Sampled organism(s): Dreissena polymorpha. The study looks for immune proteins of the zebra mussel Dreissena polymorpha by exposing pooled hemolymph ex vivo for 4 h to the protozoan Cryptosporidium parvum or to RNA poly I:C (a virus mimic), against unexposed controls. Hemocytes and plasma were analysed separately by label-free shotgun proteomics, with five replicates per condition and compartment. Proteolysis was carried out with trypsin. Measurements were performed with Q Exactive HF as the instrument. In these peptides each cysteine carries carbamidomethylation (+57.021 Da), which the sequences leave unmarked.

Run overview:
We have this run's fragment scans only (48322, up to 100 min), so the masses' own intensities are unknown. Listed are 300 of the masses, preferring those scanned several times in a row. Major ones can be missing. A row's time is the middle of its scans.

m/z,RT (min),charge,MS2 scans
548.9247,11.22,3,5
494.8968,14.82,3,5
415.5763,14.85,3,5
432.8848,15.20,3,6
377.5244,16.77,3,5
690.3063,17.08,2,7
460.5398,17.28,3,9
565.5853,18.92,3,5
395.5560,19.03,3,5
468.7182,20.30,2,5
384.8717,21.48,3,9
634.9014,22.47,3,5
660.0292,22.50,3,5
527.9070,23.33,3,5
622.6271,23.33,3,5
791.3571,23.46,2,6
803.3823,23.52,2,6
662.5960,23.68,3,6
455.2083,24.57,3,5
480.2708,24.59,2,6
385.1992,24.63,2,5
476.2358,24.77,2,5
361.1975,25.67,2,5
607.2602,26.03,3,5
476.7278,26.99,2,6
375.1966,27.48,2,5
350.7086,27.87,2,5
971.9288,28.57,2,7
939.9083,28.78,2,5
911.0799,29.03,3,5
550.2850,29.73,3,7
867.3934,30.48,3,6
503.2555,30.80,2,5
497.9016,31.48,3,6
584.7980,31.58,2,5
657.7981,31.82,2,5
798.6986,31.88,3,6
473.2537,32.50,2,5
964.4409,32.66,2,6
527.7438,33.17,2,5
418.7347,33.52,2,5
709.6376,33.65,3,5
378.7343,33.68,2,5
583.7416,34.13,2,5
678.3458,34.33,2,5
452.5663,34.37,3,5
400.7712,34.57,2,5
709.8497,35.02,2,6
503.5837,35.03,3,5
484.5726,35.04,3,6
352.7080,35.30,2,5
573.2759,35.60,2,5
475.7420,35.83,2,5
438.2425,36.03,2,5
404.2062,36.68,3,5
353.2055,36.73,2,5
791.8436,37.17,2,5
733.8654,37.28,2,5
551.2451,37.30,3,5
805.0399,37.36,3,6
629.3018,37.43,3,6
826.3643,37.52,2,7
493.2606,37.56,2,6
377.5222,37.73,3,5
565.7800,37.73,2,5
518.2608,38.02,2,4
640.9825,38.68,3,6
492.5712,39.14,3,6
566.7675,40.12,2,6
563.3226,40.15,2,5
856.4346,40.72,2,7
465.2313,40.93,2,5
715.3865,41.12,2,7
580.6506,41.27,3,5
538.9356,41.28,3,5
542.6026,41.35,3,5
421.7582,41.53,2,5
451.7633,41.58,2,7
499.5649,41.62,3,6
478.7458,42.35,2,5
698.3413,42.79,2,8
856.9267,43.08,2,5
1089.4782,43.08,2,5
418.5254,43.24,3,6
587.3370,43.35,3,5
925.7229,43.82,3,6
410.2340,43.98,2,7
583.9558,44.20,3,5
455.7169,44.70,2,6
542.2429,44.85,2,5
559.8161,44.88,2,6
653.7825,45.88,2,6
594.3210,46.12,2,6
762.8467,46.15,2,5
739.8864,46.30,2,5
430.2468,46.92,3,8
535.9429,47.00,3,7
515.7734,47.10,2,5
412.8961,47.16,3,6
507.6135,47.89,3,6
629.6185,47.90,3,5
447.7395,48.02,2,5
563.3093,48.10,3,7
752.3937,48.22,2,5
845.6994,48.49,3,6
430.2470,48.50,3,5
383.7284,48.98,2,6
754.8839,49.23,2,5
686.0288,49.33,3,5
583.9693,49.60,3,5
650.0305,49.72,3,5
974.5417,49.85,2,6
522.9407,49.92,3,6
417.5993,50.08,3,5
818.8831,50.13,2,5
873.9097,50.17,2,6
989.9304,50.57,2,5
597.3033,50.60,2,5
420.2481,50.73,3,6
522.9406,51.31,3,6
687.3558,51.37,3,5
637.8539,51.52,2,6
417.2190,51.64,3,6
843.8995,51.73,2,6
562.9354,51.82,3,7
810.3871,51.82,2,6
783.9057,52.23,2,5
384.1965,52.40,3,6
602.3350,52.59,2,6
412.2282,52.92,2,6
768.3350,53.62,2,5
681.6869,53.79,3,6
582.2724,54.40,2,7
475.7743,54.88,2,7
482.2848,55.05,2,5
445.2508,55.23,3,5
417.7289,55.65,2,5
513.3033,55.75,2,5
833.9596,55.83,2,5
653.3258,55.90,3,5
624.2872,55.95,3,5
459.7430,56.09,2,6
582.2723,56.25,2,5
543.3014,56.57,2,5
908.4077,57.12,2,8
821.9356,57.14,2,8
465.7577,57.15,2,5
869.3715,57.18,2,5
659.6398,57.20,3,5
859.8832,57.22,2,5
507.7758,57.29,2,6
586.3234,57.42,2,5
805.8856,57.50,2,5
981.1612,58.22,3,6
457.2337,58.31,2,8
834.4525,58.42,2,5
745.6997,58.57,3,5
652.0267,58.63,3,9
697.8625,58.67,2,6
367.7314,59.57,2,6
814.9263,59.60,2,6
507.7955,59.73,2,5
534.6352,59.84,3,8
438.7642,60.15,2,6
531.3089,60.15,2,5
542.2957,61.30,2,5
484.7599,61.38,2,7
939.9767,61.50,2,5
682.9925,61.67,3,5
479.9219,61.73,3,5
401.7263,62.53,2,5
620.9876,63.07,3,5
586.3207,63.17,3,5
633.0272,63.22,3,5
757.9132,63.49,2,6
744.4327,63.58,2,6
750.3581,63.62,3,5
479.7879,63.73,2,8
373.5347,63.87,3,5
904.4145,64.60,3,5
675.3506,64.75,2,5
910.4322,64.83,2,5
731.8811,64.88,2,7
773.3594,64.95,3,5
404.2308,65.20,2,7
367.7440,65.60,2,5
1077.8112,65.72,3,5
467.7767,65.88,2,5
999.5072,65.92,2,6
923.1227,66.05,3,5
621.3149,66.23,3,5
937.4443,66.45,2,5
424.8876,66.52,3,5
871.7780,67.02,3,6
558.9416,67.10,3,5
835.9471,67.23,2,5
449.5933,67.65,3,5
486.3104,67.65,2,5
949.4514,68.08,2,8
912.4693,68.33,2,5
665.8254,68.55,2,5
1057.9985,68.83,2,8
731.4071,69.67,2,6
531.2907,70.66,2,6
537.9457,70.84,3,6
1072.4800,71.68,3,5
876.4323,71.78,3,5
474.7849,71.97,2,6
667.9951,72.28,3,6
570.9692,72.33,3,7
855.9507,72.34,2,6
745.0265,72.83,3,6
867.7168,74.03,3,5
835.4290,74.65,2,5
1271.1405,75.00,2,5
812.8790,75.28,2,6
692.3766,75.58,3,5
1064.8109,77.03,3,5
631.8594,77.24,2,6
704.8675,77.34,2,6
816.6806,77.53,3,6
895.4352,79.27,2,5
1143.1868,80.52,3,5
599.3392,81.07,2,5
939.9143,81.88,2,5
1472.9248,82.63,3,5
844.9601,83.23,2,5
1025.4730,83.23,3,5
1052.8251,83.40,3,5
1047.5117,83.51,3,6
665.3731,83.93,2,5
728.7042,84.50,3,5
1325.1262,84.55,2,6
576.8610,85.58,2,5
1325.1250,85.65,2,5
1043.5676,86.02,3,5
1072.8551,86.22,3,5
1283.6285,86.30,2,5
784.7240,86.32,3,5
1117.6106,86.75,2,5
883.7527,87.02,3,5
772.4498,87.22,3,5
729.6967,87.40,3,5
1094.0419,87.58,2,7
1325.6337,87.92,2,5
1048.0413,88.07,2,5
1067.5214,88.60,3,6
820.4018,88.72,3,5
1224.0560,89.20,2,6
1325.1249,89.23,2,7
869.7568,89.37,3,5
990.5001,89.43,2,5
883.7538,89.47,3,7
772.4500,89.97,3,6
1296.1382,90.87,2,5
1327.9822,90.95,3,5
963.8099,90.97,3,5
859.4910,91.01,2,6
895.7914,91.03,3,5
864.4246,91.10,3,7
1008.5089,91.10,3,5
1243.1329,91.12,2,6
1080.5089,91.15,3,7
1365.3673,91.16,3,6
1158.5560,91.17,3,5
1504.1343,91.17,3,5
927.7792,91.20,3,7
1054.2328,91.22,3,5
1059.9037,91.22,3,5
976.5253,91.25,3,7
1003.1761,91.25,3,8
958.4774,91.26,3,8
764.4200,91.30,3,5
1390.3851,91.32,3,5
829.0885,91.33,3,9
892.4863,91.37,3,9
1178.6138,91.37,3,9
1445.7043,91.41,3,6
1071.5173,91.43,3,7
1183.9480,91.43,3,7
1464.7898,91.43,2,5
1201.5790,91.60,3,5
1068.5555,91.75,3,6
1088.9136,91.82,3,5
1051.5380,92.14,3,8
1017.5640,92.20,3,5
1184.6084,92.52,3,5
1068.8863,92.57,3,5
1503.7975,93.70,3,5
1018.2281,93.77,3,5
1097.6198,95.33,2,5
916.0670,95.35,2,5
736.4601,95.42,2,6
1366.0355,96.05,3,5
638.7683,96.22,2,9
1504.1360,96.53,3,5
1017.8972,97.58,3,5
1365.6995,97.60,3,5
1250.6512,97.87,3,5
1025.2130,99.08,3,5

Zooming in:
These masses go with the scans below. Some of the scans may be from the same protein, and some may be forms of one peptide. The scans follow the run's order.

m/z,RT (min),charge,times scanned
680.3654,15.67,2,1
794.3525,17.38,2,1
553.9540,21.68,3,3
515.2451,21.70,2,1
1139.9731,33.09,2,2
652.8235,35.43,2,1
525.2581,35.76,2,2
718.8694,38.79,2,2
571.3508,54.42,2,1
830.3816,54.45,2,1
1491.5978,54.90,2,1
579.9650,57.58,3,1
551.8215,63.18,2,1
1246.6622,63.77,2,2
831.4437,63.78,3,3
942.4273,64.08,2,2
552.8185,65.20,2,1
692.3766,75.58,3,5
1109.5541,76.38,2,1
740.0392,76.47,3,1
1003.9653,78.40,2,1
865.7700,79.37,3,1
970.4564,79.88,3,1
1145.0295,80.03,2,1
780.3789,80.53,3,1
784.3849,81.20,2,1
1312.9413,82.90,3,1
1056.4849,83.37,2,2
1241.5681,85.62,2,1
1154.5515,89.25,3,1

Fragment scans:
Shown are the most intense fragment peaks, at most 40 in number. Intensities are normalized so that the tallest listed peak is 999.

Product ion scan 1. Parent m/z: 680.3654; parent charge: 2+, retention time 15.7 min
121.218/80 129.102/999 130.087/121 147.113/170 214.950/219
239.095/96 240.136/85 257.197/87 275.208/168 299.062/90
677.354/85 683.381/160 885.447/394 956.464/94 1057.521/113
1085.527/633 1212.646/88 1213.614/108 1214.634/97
Interpretation: AINRLDSDAEKK (confidence 0.90)
Protein: Alpha-macroglobulin-like TED domain-containing protein (DPMN_178347, A0A9D4IMI4)
Matched peaks:
y1-H2O 129.102
y1-NH3 130.087
y1 147.113
y2-H2O 257.197
y2 275.208
y6 677.354
b6 683.381
b8 885.447
b9 956.464
b10 1085.527
b11 1213.614

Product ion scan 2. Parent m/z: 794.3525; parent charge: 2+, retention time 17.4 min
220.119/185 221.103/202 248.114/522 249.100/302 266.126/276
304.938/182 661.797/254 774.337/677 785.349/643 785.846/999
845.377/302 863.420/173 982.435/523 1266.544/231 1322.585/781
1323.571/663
Interpretation: QHGPGEHAGYEYSR (confidence 0.90)
Protein: cystathionine gamma-lyase (DPMN_174791, A0A9D4E7T7)
Matched peaks:
b2-H2O 248.114
b2-NH3 249.100
b2 266.126
y12++ 661.797
y6 774.337
parent-H2O++ 785.349
parent-NH3++ 785.846
y7 845.377
y8 982.435
y12 1322.585

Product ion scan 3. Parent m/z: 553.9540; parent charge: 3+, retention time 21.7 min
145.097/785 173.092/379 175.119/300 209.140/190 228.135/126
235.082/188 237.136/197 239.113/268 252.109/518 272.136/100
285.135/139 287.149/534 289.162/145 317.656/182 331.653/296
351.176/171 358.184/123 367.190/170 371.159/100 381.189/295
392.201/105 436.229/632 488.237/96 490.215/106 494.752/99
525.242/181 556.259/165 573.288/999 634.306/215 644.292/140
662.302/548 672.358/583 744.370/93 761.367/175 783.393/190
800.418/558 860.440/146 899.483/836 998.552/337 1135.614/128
Interpretation: unassigned

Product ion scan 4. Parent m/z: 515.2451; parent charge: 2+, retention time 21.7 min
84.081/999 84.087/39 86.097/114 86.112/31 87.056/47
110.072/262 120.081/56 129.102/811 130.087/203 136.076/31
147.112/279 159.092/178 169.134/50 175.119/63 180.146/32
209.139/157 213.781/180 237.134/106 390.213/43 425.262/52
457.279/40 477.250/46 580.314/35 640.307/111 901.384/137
Interpretation: KTCYSGWK (confidence 0.99)
Protein: Uncharacterized protein (DPMN_096613, A0A9D4LA69)
Matched peaks:
imm. K-NH3 84.081
y1-H2O 129.102
y1-NH3 130.087
imm. Y 136.076
y1 147.112
imm. W 159.092
y3 390.213
y5 640.307
y7 901.384

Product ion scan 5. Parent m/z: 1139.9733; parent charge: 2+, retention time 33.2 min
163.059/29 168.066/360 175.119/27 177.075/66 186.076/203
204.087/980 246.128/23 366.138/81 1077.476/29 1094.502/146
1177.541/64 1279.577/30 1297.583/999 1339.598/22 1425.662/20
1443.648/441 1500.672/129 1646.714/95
Interpretation: not identified

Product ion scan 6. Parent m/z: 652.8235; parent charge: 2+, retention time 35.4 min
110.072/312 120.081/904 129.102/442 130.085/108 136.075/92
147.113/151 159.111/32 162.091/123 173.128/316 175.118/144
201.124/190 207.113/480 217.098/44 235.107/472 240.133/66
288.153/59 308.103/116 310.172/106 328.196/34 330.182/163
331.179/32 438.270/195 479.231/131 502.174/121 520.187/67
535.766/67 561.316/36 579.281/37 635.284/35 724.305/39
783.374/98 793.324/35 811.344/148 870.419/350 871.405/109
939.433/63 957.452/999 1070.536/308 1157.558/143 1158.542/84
Interpretation: FSISSESEKYK (confidence 0.99)
Protein: Fibrinogen C-terminal domain-containing protein (DPMN_157166, A0A9D4EEY0)
Matched peaks:
imm. F 120.081
y1-H2O 129.102
y1-NH3 130.085
imm. Y 136.075
y1 147.113
int SI-CO 173.128
int SI 201.124
a2 207.113
b2-H2O 217.098
b2 235.107
int SIS 288.153
y2 310.172
b3-H2O 330.182
y3 438.270
y8++ 479.231
y9++ 535.766
y10++ 579.281
y6 783.374
y7 870.419
y8-H2O 939.433
y8 957.452
y9 1070.536
y10 1157.558
b10 1158.542

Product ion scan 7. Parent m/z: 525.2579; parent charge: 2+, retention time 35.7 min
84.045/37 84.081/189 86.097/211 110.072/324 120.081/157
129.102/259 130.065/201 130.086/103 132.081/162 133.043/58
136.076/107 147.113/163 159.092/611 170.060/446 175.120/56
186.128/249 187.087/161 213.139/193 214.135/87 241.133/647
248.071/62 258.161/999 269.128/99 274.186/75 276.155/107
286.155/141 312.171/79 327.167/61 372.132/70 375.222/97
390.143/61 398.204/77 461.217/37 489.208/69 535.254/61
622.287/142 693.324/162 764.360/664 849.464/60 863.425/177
Interpretation: WVAASCVEK (confidence 0.99)
Protein: C-type lectin domain-containing protein (DPMN_143800, A0A9D4GH20)
Matched peaks:
imm. E-H2O 84.045
imm. K-NH3 84.081
y1-H2O 129.102
y1-NH3 130.086
imm. C(cam) 133.043
y1 147.113
imm. W 159.092
int SC 248.071
a2 258.161
y2 276.155
b2 286.155
y3 375.222
int AASC 390.143
y4 535.254
y5 622.287
y6 693.324
y7 764.360
y8 863.425

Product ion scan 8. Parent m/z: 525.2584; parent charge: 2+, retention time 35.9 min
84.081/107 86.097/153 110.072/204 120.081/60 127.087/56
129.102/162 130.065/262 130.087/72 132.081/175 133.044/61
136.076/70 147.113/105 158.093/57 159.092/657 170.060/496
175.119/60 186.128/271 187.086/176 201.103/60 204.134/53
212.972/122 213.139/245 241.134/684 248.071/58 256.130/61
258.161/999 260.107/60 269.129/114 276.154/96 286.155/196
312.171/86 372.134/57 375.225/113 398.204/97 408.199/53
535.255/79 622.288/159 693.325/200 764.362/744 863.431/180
The same precursor as scan 7 and at about the same time. Recurring here: scan 7's y1, y2, y3, y4, y5, y6, y7 and y8.
Interpretation: WVAASCVEK (confidence 0.99)
Protein: C-type lectin domain-containing protein (DPMN_143800, A0A9D4GH20)
Matched peaks:
imm. K-NH3 84.081
y1-H2O 129.102
y1-NH3 130.087
imm. C(cam) 133.044
y1 147.113
imm. W 159.092
int SC 248.071
a2 258.161
int CV 260.107
y2 276.154
b2 286.155
y3 375.225
y4 535.255
y5 622.288
y6 693.325
y7 764.362
y8 863.431

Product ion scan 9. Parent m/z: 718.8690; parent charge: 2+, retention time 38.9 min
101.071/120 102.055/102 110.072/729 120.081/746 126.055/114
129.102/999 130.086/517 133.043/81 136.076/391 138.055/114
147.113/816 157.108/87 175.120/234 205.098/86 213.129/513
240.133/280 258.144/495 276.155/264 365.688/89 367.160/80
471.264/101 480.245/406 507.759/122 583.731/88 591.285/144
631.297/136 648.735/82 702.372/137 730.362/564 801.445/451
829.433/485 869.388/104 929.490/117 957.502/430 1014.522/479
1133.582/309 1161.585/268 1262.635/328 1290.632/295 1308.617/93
Interpretation: RNTVCVVQGFEK (confidence 0.99)
Protein: Uncharacterized protein (DPMN_016832, A0A9D4NGC9)
Matched peaks:
imm. Q 101.071
imm. E 102.055
imm. F 120.081
y1-H2O 129.102
y1-NH3 130.086
imm. C(cam) 133.043
y1 147.113
int GF 205.098
y2-H2O 258.144
y2 276.155
b6++ 365.688
b4 471.264
y4 480.245
b9++ 507.759
y5-NH3 591.285
b5 631.297
a6 702.372
b6 730.362
a7 801.445
b7 829.433
b8 957.502
b9 1014.522
a10 1133.582
b10 1161.585
y11-H2O 1262.635
b11 1290.632

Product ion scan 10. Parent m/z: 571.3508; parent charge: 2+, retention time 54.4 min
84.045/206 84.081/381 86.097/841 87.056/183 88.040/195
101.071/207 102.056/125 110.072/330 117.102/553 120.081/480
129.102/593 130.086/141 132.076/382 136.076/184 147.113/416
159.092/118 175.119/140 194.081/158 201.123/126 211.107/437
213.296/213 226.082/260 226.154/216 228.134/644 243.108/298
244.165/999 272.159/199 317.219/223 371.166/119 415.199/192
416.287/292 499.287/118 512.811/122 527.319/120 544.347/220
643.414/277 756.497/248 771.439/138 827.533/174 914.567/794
Interpretation: VQSALVQVGLK (confidence 0.99)
Protein: NodB homology domain-containing protein (DPMN_078222, A0A9D3YNE7)
Matched peaks:
imm. Q-NH3 84.045
imm. K-NH3 84.081
imm. L/I 86.097
imm. Q 101.071
y1-H2O 129.102
y1-NH3 130.086
y1 147.113
b2-NH3 211.107
b2 228.134
int SAL 272.159
y3 317.219
y4 416.287
b5 499.287
y10-H2O++ 512.811
y5-NH3 527.319
y5 544.347
y6 643.414
y7 756.497
y8 827.533
y9 914.567

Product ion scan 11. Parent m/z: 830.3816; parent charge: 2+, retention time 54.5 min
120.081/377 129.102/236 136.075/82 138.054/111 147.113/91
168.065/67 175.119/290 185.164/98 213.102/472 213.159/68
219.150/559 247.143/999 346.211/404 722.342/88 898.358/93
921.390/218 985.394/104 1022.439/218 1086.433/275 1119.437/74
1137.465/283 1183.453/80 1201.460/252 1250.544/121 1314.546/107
Interpretation: none found

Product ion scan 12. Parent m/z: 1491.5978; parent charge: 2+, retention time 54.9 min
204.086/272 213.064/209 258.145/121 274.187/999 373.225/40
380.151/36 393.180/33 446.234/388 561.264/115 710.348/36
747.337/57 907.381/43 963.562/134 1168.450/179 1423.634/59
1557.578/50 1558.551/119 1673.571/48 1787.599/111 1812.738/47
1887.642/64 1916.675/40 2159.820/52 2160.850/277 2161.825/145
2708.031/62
Interpretation: no reliable match

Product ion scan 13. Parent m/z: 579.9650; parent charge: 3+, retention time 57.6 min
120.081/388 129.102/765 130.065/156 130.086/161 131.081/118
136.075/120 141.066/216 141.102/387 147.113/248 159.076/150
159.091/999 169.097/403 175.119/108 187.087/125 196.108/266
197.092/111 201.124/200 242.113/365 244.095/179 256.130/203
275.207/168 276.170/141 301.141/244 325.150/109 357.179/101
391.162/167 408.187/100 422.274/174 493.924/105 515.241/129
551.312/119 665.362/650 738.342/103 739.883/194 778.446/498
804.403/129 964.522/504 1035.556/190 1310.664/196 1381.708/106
Interpretation: GTTPASSTAWINEFKK (confidence 0.99)
Protein: NodB homology domain-containing protein (DPMN_078222, A0A9D3YNE7)
Matched peaks:
imm. F 120.081
y1-H2O 129.102
y1-NH3 130.086
a2 131.081
b2-H2O 141.066
int PA-CO 141.102
y1 147.113
b2 159.076
imm. W 159.091
int PA 169.097
b3-H2O 242.113
int PAS 256.130
y2 275.207
int FK 276.170
b4 357.179
int NEF 391.162
y3 422.274
b6 515.241
y4 551.312
y5 665.362
y13++ 739.883
y6 778.446
y7 964.522
y8 1035.556
y11 1310.664
y12 1381.708

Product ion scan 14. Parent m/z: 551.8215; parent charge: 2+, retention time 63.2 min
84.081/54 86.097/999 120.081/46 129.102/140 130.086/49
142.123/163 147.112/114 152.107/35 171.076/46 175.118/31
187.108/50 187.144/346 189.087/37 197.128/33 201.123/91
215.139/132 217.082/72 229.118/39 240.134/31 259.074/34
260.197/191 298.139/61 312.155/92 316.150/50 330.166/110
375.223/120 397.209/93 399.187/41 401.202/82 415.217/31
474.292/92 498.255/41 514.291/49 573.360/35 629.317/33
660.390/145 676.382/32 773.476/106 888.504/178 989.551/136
Interpretation: ITDLSVVDIK (confidence 0.99)
Protein: VWFA domain-containing protein (DPMN_096816, A0A9D4R4U5)
Matched peaks:
imm. K-NH3 84.081
imm. L/I 86.097
y1-H2O 129.102
y1-NH3 130.086
y1 147.112
int SV 187.108
a2 187.144
int TD-CO 189.087
b2-H2O 197.128
int LS 201.123
b2 215.139
int TD 217.082
int DL 229.118
y2 260.197
int DLS-H2O 298.139
b3-H2O 312.155
int DLS 316.150
b3 330.166
y3 375.223
int SVVD 401.202
int DLSV 415.217
y4 474.292
y5 573.360
y6 660.390
y7 773.476
y8 888.504
y9 989.551

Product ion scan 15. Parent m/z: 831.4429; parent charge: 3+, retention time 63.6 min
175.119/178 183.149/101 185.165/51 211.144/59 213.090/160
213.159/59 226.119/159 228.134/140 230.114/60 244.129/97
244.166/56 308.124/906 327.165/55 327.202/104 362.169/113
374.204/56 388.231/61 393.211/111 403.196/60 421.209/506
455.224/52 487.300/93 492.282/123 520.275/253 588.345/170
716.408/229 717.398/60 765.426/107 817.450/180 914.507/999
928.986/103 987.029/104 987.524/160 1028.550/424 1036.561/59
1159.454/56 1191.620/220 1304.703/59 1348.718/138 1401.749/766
Interpretation: SGYLVVQTDKPLYNPTQTVNVR (confidence 0.75)
Matched peaks:
y1 175.119
int PL-CO 183.149
int LV-CO 185.165
int PL 211.144
int LV 213.159
int VQ 228.134
int QT 230.114
int DK 244.129
b3 308.124
int PTQ 327.165
int VVQ 327.202
y3 388.231
a4 393.211
b4-H2O 403.196
b4 421.209
y4 487.300
a5 492.282
b5 520.275
y5 588.345
y6 716.408
y13++ 765.426
y7 817.450
y8 914.507
y16-NH3++ 928.986
y17++ 987.029
y17++ isotope 987.524
y9 1028.550
y18++ 1036.561
y10 1191.620
y11 1304.703
y12 1401.749

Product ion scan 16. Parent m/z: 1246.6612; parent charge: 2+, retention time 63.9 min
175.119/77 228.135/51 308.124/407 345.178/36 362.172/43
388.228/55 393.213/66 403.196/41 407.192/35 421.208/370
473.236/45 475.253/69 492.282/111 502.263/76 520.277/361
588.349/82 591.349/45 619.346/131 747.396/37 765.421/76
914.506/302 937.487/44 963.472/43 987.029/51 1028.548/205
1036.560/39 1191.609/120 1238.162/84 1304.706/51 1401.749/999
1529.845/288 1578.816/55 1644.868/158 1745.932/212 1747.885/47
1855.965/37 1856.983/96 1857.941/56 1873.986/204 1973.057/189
Interpretation: SGYLVVQTDKPLYNPTQTVNVR (confidence 0.75)
Matched peaks:
y1 175.119
int VQ 228.135
b3 308.124
int TDK 345.178
y3 388.228
a4 393.213
b4-H2O 403.196
b4 421.208
int QTDK 473.236
a5 492.282
b5-H2O 502.263
b5 520.277
y5 588.349
a6 591.349
b6 619.346
b7 747.396
y13++ 765.421
y8 914.506
y16++ 937.487
b9 963.472
y17++ 987.029
y9 1028.548
y18++ 1036.560
y10 1191.609
parent-NH3++ 1238.162
y11 1304.706
y12 1401.749
y13 1529.845
b14 1578.816
y14 1644.868
y15 1745.932
y16-H2O 1855.965
y16 1873.986
y17 1973.057

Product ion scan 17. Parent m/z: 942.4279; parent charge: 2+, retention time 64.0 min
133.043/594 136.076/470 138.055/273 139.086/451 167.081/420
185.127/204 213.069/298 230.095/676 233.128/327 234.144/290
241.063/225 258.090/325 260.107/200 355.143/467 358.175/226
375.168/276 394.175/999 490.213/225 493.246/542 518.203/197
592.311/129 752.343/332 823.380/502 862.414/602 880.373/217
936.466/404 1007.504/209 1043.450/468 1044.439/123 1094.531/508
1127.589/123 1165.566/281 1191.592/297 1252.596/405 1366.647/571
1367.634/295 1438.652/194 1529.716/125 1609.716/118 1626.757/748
Interpretation: CPPYNSASALACVVCSK (confidence 0.99)
Protein: Uncharacterized protein (DPMN_096613, A0A9D4LA69)
Matched peaks:
a1 133.043
imm. Y 136.076
int AL 185.127
a2 230.095
y2 234.144
b2 258.090
int CV 260.107
b3 355.143
int PPY 358.175
int PYN 375.168
y3 394.175
a4 490.213
y4 493.246
b4 518.203
y5 592.311
y6 752.343
y7 823.380
y16++ 862.414
y8 936.466
y9 1007.504
b10-H2O 1043.450
b10-NH3 1044.439
y10 1094.531
y11 1165.566
y12 1252.596
y13 1366.647
y14 1529.716
y15-NH3 1609.716
y15 1626.757

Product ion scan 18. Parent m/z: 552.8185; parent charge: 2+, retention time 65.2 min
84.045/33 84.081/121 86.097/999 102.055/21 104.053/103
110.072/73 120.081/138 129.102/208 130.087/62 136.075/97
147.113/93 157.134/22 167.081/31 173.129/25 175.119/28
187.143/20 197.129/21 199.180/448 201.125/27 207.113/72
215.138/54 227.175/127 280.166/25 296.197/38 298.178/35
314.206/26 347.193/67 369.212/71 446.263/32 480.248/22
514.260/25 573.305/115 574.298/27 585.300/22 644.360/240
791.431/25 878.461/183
Interpretation: LLSFPTVAEK (confidence 0.99)
Protein: ArsA/GET3 Anion-transporting ATPase-like domain-containing protein (DPMN_137526, A0A9D4JES5)
Matched peaks:
imm. E-H2O 84.045
imm. K-NH3 84.081
imm. L/I 86.097
imm. E 102.055
imm. F 120.081
y1-H2O 129.102
y1-NH3 130.087
y1 147.113
int LS-CO 173.129
a2 199.180
int LS 201.125
b2 227.175
int PTV-H2O 280.166
b3-H2O 296.197
int PTV 298.178
b3 314.206
y3 347.193
int PTVA 369.212
y4 446.263
y6 644.360
y7 791.431
y8 878.461

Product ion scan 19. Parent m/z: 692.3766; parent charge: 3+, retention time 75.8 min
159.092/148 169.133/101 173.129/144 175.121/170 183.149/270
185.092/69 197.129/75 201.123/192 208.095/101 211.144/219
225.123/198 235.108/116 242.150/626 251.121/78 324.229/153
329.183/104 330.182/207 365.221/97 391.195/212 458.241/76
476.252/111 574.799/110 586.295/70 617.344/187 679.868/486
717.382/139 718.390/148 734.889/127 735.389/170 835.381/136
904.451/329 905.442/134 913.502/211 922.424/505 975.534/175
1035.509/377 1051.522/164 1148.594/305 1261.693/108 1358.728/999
Interpretation: QAGRQAGRQAGRPAGRPAGGR (confidence 0.35)
Matched peaks:
y1 175.121
b19-H2O++ 913.502

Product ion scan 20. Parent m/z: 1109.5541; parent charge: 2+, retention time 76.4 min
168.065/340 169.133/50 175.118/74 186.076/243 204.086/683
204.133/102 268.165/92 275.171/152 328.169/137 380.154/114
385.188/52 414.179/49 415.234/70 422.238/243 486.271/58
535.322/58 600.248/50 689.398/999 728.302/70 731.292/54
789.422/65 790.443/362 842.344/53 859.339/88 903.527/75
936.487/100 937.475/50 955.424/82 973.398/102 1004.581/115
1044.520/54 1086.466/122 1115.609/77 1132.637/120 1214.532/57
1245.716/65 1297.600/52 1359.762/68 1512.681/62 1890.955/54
Interpretation: MPVGCGEQNIQTLTPGLFAGK (confidence 0.99)
Protein: Alpha-macroglobulin-like TED domain-containing protein (DPMN_178347, A0A9D4IMI4)
Matched peaks:
y2 204.133
int PGL 268.165
y3 275.171
b3 328.169
b4 385.188
int PVGC 414.179
int PGLF 415.234
y4 422.238
int PGLFA 486.271
y5 535.322
int PVGCGE 600.248
y7 689.398
b7 731.292
y8 790.443
b8 859.339
y9 903.527
y18-NH3++ 937.475
b9 973.398
y10 1004.581
b10 1086.466
y11-NH3 1115.609
y11 1132.637
b11 1214.532
y12 1245.716
y13 1359.762
b14-NH3 1512.681
y18 1890.955

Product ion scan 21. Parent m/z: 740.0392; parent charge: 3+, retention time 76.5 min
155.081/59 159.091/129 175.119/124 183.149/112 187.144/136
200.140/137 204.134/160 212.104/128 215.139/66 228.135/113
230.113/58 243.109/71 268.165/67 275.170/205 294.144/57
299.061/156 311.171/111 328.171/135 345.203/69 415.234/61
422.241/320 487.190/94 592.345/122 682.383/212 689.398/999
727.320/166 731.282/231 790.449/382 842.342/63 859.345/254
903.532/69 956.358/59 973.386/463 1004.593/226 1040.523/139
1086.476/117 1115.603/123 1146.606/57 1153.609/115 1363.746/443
The same neutral mass as scan 20, at another charge and at about the same time. Shared peaks include scan 20's b10, y2, y3, y4, y7, y8, y9 and y10.
Interpretation: MPVGCGEQNIQTLTPGLFAGK (confidence 0.98)
Protein: Alpha-macroglobulin-like TED domain-containing protein (DPMN_178347, A0A9D4IMI4)
Matched peaks:
int PG 155.081
int TL-CO 187.144
int NI-CO 200.140
y2 204.134
int QT-H2O 212.104
int TL 215.139
int NI 228.135
int QT 230.113
int QN 243.109
y5++ 268.165
y3 275.170
b3 328.171
y7++ 345.203
int PGLF 415.234
y4 422.241
y6 592.345
y7 689.398
b7 731.282
y8 790.449
b8 859.345
y9 903.532
b9-NH3 956.358
b9 973.386
y10 1004.593
b10 1086.476
y11-NH3 1115.603

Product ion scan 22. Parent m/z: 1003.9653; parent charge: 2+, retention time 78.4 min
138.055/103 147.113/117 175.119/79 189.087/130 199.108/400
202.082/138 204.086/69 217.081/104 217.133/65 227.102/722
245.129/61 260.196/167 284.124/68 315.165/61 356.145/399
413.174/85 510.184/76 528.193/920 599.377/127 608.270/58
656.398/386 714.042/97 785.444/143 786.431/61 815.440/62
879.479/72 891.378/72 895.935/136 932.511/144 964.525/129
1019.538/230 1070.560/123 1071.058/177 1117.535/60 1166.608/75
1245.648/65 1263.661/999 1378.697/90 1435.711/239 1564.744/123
Interpretation: SEPEEGDPFSFEGPEIIK (confidence 0.99)
Protein: Nucleosome assembly protein 1-like 1 (DPMN_000797, A0A9D4RQ98)
Matched peaks:
y1 147.113
a2 189.087
int EP-CO 199.108
b2 217.081
int PF-CO 217.133
int EP 227.102
int PF 245.129
y2 260.196
int EGP 284.124
int EPE 356.145
int PEEGD 528.193
y5 599.377
int PFSFE 608.270
y6 656.398
y7 785.444
y16++ 895.935
y8 932.511
y9 1019.538
y10 1166.608
y11-H2O 1245.648
y11 1263.661
y12 1378.697
y13 1435.711
y14 1564.744

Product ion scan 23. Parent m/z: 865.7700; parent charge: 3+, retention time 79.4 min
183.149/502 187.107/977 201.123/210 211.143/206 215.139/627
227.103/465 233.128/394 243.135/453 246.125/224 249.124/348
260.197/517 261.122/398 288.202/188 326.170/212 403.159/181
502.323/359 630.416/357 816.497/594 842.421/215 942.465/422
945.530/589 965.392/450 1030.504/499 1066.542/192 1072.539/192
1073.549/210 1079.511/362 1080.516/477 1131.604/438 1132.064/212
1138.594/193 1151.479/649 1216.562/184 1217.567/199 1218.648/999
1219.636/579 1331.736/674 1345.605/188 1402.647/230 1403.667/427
Interpretation: SVFTDDDKNEILSWEWKLEIK (confidence 0.99)
Protein: Rho GDP-dissociation inhibitor (DPMN_025019, A0A9D4LPZ7)
Matched peaks:
b2 187.107
int LS 201.123
int EI-CO 215.139
int EI 243.135
int FT 249.124
y2 260.197
int SWE 403.159
y4 502.323
y5 630.416
y6 816.497
y7 945.530
y17-NH3++ 1072.539
y8 1131.604
b10 1151.479
y9 1218.648
y10 1331.736

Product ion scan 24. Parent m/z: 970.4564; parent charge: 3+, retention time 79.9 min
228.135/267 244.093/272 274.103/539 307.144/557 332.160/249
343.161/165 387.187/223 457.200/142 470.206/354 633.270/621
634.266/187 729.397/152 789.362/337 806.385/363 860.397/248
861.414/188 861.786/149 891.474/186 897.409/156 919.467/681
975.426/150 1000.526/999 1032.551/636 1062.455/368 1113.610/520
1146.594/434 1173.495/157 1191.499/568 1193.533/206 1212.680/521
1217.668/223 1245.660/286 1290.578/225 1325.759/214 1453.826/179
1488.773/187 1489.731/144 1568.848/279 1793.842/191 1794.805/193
Interpretation: TTFDRNAILNVQDMVESDAGVYYCK (confidence 0.99)
Protein: Ig-like domain-containing protein (DPMN_123810, A0A9D4GV61)
Matched peaks:
int LN 228.135
int QD 244.093
int SDA 274.103
y2 307.144
b3-H2O 332.160
int VQD 343.161
y3 470.206
y4 633.270
y6 789.362
b7 806.385
y7 860.397
a8 891.474
b8 919.467
y8 975.426
b9 1032.551
y9 1062.455
b10 1146.594
y10-H2O 1173.495
y10 1191.499
a11 1217.668
b11 1245.660
y11 1290.578

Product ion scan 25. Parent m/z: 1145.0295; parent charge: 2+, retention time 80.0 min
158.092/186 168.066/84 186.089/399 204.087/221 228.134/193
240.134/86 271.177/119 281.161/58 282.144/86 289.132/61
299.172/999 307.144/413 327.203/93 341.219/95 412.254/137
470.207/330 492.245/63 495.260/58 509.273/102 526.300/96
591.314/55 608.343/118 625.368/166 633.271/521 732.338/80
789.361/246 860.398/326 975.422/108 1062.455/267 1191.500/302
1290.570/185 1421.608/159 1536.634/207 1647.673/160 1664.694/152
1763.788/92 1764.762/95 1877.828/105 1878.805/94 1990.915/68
Compared with scan 24, this peptide measures about 620.30 Da lighter. Recurring here: that scan's y3, y4, y6, y7, y8, y9, y10 and y11. Shifted by that mass: that scan's b8 to 299.172 (b3 here), b9 to 412.254 (b4 here), b10 to 526.300 (b5 here), b11 to 625.368 (b6 here).
Interpretation: NAILNVQDMVESDAGVYYCK (confidence 0.99)
Protein: Ig-like domain-containing protein (DPMN_123810, A0A9D4GV61)
Matched peaks:
a2 158.092
b2 186.089
int LN 228.134
a3 271.177
b3-H2O 281.161
b3-NH3 282.144
y2-H2O 289.132
b3 299.172
y2 307.144
int LNV 327.203
int ILN 341.219
b4 412.254
y3 470.207
b5-NH3 509.273
b5 526.300
b6-NH3 608.343
b6 625.368
y4 633.271
y5 732.338
y6 789.361
y7 860.398
y8 975.422
y9 1062.455
y10 1191.500
y11 1290.570
y12 1421.608
y13 1536.634
y14-NH3 1647.673
y14 1664.694

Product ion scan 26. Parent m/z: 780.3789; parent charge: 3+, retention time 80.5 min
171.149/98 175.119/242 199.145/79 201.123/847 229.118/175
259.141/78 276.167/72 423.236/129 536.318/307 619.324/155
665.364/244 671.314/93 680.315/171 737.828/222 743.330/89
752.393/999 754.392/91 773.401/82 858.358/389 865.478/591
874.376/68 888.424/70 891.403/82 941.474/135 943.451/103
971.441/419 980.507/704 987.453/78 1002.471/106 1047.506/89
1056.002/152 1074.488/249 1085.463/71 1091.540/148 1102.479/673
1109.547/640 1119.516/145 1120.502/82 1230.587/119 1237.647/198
Interpretation: DLNDERDLMKEDISELFTR (confidence 0.75)
Matched peaks:
y1 175.119
a2 201.123
b2 229.118
y2-NH3 259.141
y2 276.167
y3 423.236
y4 536.318
y10++ 619.324
y5 665.364
b11-H2O++ 671.314
b11++ 680.315
b12++ 737.828
b6 743.330
y6 752.393
b7 858.358
y7 865.478
y15++ 941.474
a8 943.451
b8 971.441
y8 980.507
y17++ 1056.002
b18-NH3++ 1074.488
b9-NH3 1085.463
y9-H2O 1091.540
b9 1102.479
y9 1109.547
b10 1230.587
y10 1237.647

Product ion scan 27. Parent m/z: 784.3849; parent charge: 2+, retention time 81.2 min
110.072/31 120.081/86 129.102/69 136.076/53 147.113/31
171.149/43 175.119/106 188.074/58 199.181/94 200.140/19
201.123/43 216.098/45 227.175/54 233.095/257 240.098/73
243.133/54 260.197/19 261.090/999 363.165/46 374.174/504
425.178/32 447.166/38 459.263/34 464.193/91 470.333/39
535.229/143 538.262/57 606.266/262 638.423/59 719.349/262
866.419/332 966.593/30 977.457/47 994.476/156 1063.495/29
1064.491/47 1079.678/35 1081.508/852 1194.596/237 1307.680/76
Interpretation: MELISQFLAACER (confidence 0.99)
Protein: Transgelin (DPMN_050046, A0A9D4CG07)
Matched peaks:
imm. F 120.081
y1 175.119
int LI-CO 199.181
int IS 201.123
int SQ 216.098
int LI 227.175
a2 233.095
int EL 243.133
b2 261.090
int SQF 363.165
b3 374.174
y3-NH3 447.166
y3 464.193
y4 535.229
y5 606.266
y6 719.349
y7 866.419
y8-NH3 977.457
y8 994.476
y9-H2O 1063.495
y9-NH3 1064.491
y9 1081.508
y10 1194.596
y11 1307.680

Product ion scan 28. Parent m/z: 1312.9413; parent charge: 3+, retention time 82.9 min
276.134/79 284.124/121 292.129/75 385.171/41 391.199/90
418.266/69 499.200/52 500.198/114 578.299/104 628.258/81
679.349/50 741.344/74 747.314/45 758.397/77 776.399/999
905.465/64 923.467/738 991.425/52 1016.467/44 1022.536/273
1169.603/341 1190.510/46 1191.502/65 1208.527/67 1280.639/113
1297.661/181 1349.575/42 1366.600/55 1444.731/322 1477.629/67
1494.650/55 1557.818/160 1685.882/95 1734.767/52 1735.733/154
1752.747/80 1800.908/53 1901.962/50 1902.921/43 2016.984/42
Interpretation: QYVCVDKDAESAQGSNPADTDGALFQFVFPTCGTLK (confidence 0.99)
Protein: Uncharacterized protein (DPMN_096613, A0A9D4LA69)
Matched peaks:
int FQ 276.134
int PAD 284.124
b2 292.129
int PADT 385.171
b3 391.199
y4 418.266
int PADTD 500.198
y5 578.299
y6 679.349
b6-H2O 747.314
y7-H2O 758.397
y7 776.399
y8-H2O 905.465
y8 923.467
b8-NH3 991.425
y9 1022.536
y10 1169.603
b23++ 1190.510
b10-NH3 1191.502
b10 1208.527
y11-NH3 1280.639
y11 1297.661
b12-NH3 1349.575
b12 1366.600
y12 1444.731
b13-NH3 1477.629
b13 1494.650
y13 1557.818
y15 1685.882
b16-NH3 1735.733
b16 1752.747
y16 1800.908
y17 1901.962
y18 2016.984

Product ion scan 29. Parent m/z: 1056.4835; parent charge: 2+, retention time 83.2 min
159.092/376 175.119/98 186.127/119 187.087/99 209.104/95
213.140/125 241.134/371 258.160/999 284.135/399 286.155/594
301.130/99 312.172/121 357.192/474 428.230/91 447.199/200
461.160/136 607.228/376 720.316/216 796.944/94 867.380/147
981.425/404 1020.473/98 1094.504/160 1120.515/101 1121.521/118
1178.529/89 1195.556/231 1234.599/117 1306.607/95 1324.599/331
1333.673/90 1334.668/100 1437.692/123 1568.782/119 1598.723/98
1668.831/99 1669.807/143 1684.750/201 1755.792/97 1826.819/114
Interpretation: WVAASCIETINFLCYHAG (confidence 0.75)
Matched peaks:
imm. W 159.092
int HA 209.104
a2 258.160
y3 284.135
b2 286.155
int YH 301.130
b3 357.192
b4 428.230
y4 447.199
int CYH 461.160
y5 607.228
y6 720.316
y7 867.380
y8 981.425
y9 1094.504
y10-NH3 1178.529
y10 1195.556
y11 1324.599
y12 1437.692
y14 1684.750
y15 1755.792
y16 1826.819

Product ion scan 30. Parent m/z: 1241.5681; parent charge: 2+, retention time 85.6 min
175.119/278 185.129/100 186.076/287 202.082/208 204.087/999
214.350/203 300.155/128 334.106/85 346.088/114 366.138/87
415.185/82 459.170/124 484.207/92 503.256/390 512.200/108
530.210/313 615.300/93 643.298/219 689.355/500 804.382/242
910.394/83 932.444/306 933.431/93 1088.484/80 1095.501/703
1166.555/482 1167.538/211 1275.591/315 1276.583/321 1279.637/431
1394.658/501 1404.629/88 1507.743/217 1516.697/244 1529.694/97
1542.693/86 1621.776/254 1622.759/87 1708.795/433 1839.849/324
Interpretation: ALDDDIMSNLDLAYQDSVAQER (confidence 0.90)
Protein: Uncharacterized protein (DPMN_095794, A0A9D4LA15)
Matched peaks:
y1 175.119
b2 185.129
int SN 202.082
b3 300.155
int DDD 346.088
b4 415.185
int LDDD 459.170
y4 503.256
b5-H2O 512.200
b5 530.210
a6 615.300
b6 643.298
y6 689.355
y7 804.382
y8 932.444
b10 1088.484
y9 1095.501
y10 1166.555
y11 1279.637
y12 1394.658
y13 1507.743
y14 1621.776
y15 1708.795
y16 1839.849

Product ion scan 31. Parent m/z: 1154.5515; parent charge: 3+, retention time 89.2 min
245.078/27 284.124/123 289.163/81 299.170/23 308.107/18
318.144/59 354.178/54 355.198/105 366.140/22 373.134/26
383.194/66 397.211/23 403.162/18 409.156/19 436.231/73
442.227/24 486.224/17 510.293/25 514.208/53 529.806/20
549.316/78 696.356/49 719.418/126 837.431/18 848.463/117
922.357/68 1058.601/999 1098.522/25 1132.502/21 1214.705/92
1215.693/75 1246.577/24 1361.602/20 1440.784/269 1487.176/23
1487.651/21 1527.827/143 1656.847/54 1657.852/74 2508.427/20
Interpretation: FCTPAGQCPIIDEQWESPEGVPIEGIIFGGR at M+2 (confidence 0.90)
Protein: phosphoenolpyruvate carboxykinase (GTP) (DPMN_174515, A0A9D4E797)
Matched peaks:
int DE 245.078
int PEG 284.124
y3 289.163
b2 308.107
int PAGQ 354.178
int DEQ 373.134
int PEGV 383.194
int PIEG 397.211
int WES 403.162
b3 409.156
y4 436.231
int IDEQ 486.224
int PIEGI 510.293
int PAGQC 514.208
y10++ 529.806
y5 549.316
int PIIDEQ 696.356
y7 719.418
y8 848.463
b8 922.357
y10 1058.601
b10 1132.502
y12 1214.705
y14 1440.784
y15 1527.827
y16 1656.847
y16 isotope 1657.852

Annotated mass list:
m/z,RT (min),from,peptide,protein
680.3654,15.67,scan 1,AINRLDSDAEKK,Alpha-macroglobulin-like TED domain-containing protein (A0A9D4IMI4)
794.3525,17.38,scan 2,QHGPGEHAGYEYSR,cystathionine gamma-lyase (A0A9D4E7T7)
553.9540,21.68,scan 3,not assigned,-
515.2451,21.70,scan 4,KTCYSGWK,Uncharacterized protein (A0A9D4LA69)
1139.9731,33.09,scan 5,not assigned,-
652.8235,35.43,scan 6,FSISSESEKYK,Fibrinogen C-terminal domain-containing protein (A0A9D4EEY0)
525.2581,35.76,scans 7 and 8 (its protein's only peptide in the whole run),WVAASCVEK,C-type lectin domain-containing protein (A0A9D4GH20) (rests on one peptide)
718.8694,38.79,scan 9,RNTVCVVQGFEK,Uncharacterized protein (A0A9D4NGC9)
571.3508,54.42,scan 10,VQSALVQVGLK,NodB homology domain-containing protein (A0A9D3YNE7)
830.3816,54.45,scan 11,not assigned,-
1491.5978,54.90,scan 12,not assigned,-
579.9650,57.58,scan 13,GTTPASSTAWINEFKK,NodB homology domain-containing protein (A0A9D3YNE7)
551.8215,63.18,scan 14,ITDLSVVDIK,VWFA domain-containing protein (A0A9D4R4U5)
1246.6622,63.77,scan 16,SGYLVVQTDKPLYNPTQTVNVR (uncertain),-
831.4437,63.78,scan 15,SGYLVVQTDKPLYNPTQTVNVR (uncertain),-
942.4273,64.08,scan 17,CPPYNSASALACVVCSK,Uncharacterized protein (A0A9D4LA69)
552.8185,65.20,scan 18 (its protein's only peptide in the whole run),LLSFPTVAEK,ArsA/GET3 Anion-transporting ATPase-like domain-containing protein (A0A9D4JES5) (rests on one peptide)
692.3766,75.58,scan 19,QAGRQAGRQAGRPAGRPAGGR (only a guess),-
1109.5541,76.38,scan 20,MPVGCGEQNIQTLTPGLFAGK,Alpha-macroglobulin-like TED domain-containing protein (A0A9D4IMI4)
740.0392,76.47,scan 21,MPVGCGEQNIQTLTPGLFAGK,Alpha-macroglobulin-like TED domain-containing protein (A0A9D4IMI4)
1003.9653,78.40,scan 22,SEPEEGDPFSFEGPEIIK,Nucleosome assembly protein 1-like 1 (A0A9D4RQ98)
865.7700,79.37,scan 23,SVFTDDDKNEILSWEWKLEIK,Rho GDP-dissociation inhibitor (A0A9D4LPZ7)
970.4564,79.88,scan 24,TTFDRNAILNVQDMVESDAGVYYCK,Ig-like domain-containing protein (A0A9D4GV61)
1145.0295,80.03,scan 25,NAILNVQDMVESDAGVYYCK,Ig-like domain-containing protein (A0A9D4GV61)
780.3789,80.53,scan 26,DLNDERDLMKEDISELFTR (uncertain),-
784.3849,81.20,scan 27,MELISQFLAACER,Transgelin (A0A9D4CG07)
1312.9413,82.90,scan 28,QYVCVDKDAESAQGSNPADTDGALFQFVFPTCGTLK,Uncharacterized protein (A0A9D4LA69)
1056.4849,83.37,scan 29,WVAASCIETINFLCYHAG (uncertain),-
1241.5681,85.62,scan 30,ALDDDIMSNLDLAYQDSVAQER,Uncharacterized protein (A0A9D4LA15)
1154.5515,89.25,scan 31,FCTPAGQCPIIDEQWESPEGVPIEGIIFGGR at M+2,phosphoenolpyruvate carboxykinase (GTP) (A0A9D4E797)

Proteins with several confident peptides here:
- Scans 1, 20 and 21: 2 peptides of Alpha-macroglobulin-like TED domain-containing protein (DPMN_178347, A0A9D4IMI4). These scans cover residues 15-35 and 39-50 of its 69 residues.
- Scans 4, 17 and 28: 3 peptides of Uncharacterized protein (DPMN_096613, A0A9D4LA69). These scans cover residues 144-151 and 170-222 of its 223 residues.
- Scans 10 and 13: 2 peptides of NodB homology domain-containing protein (DPMN_078222, A0A9D3YNE7). These scans cover residues 114-140 of its 327 residues.
- Scans 24 and 25: 2 peptides of Ig-like domain-containing protein (DPMN_123810, A0A9D4GV61). These scans cover residues 95-119 of its 488 residues.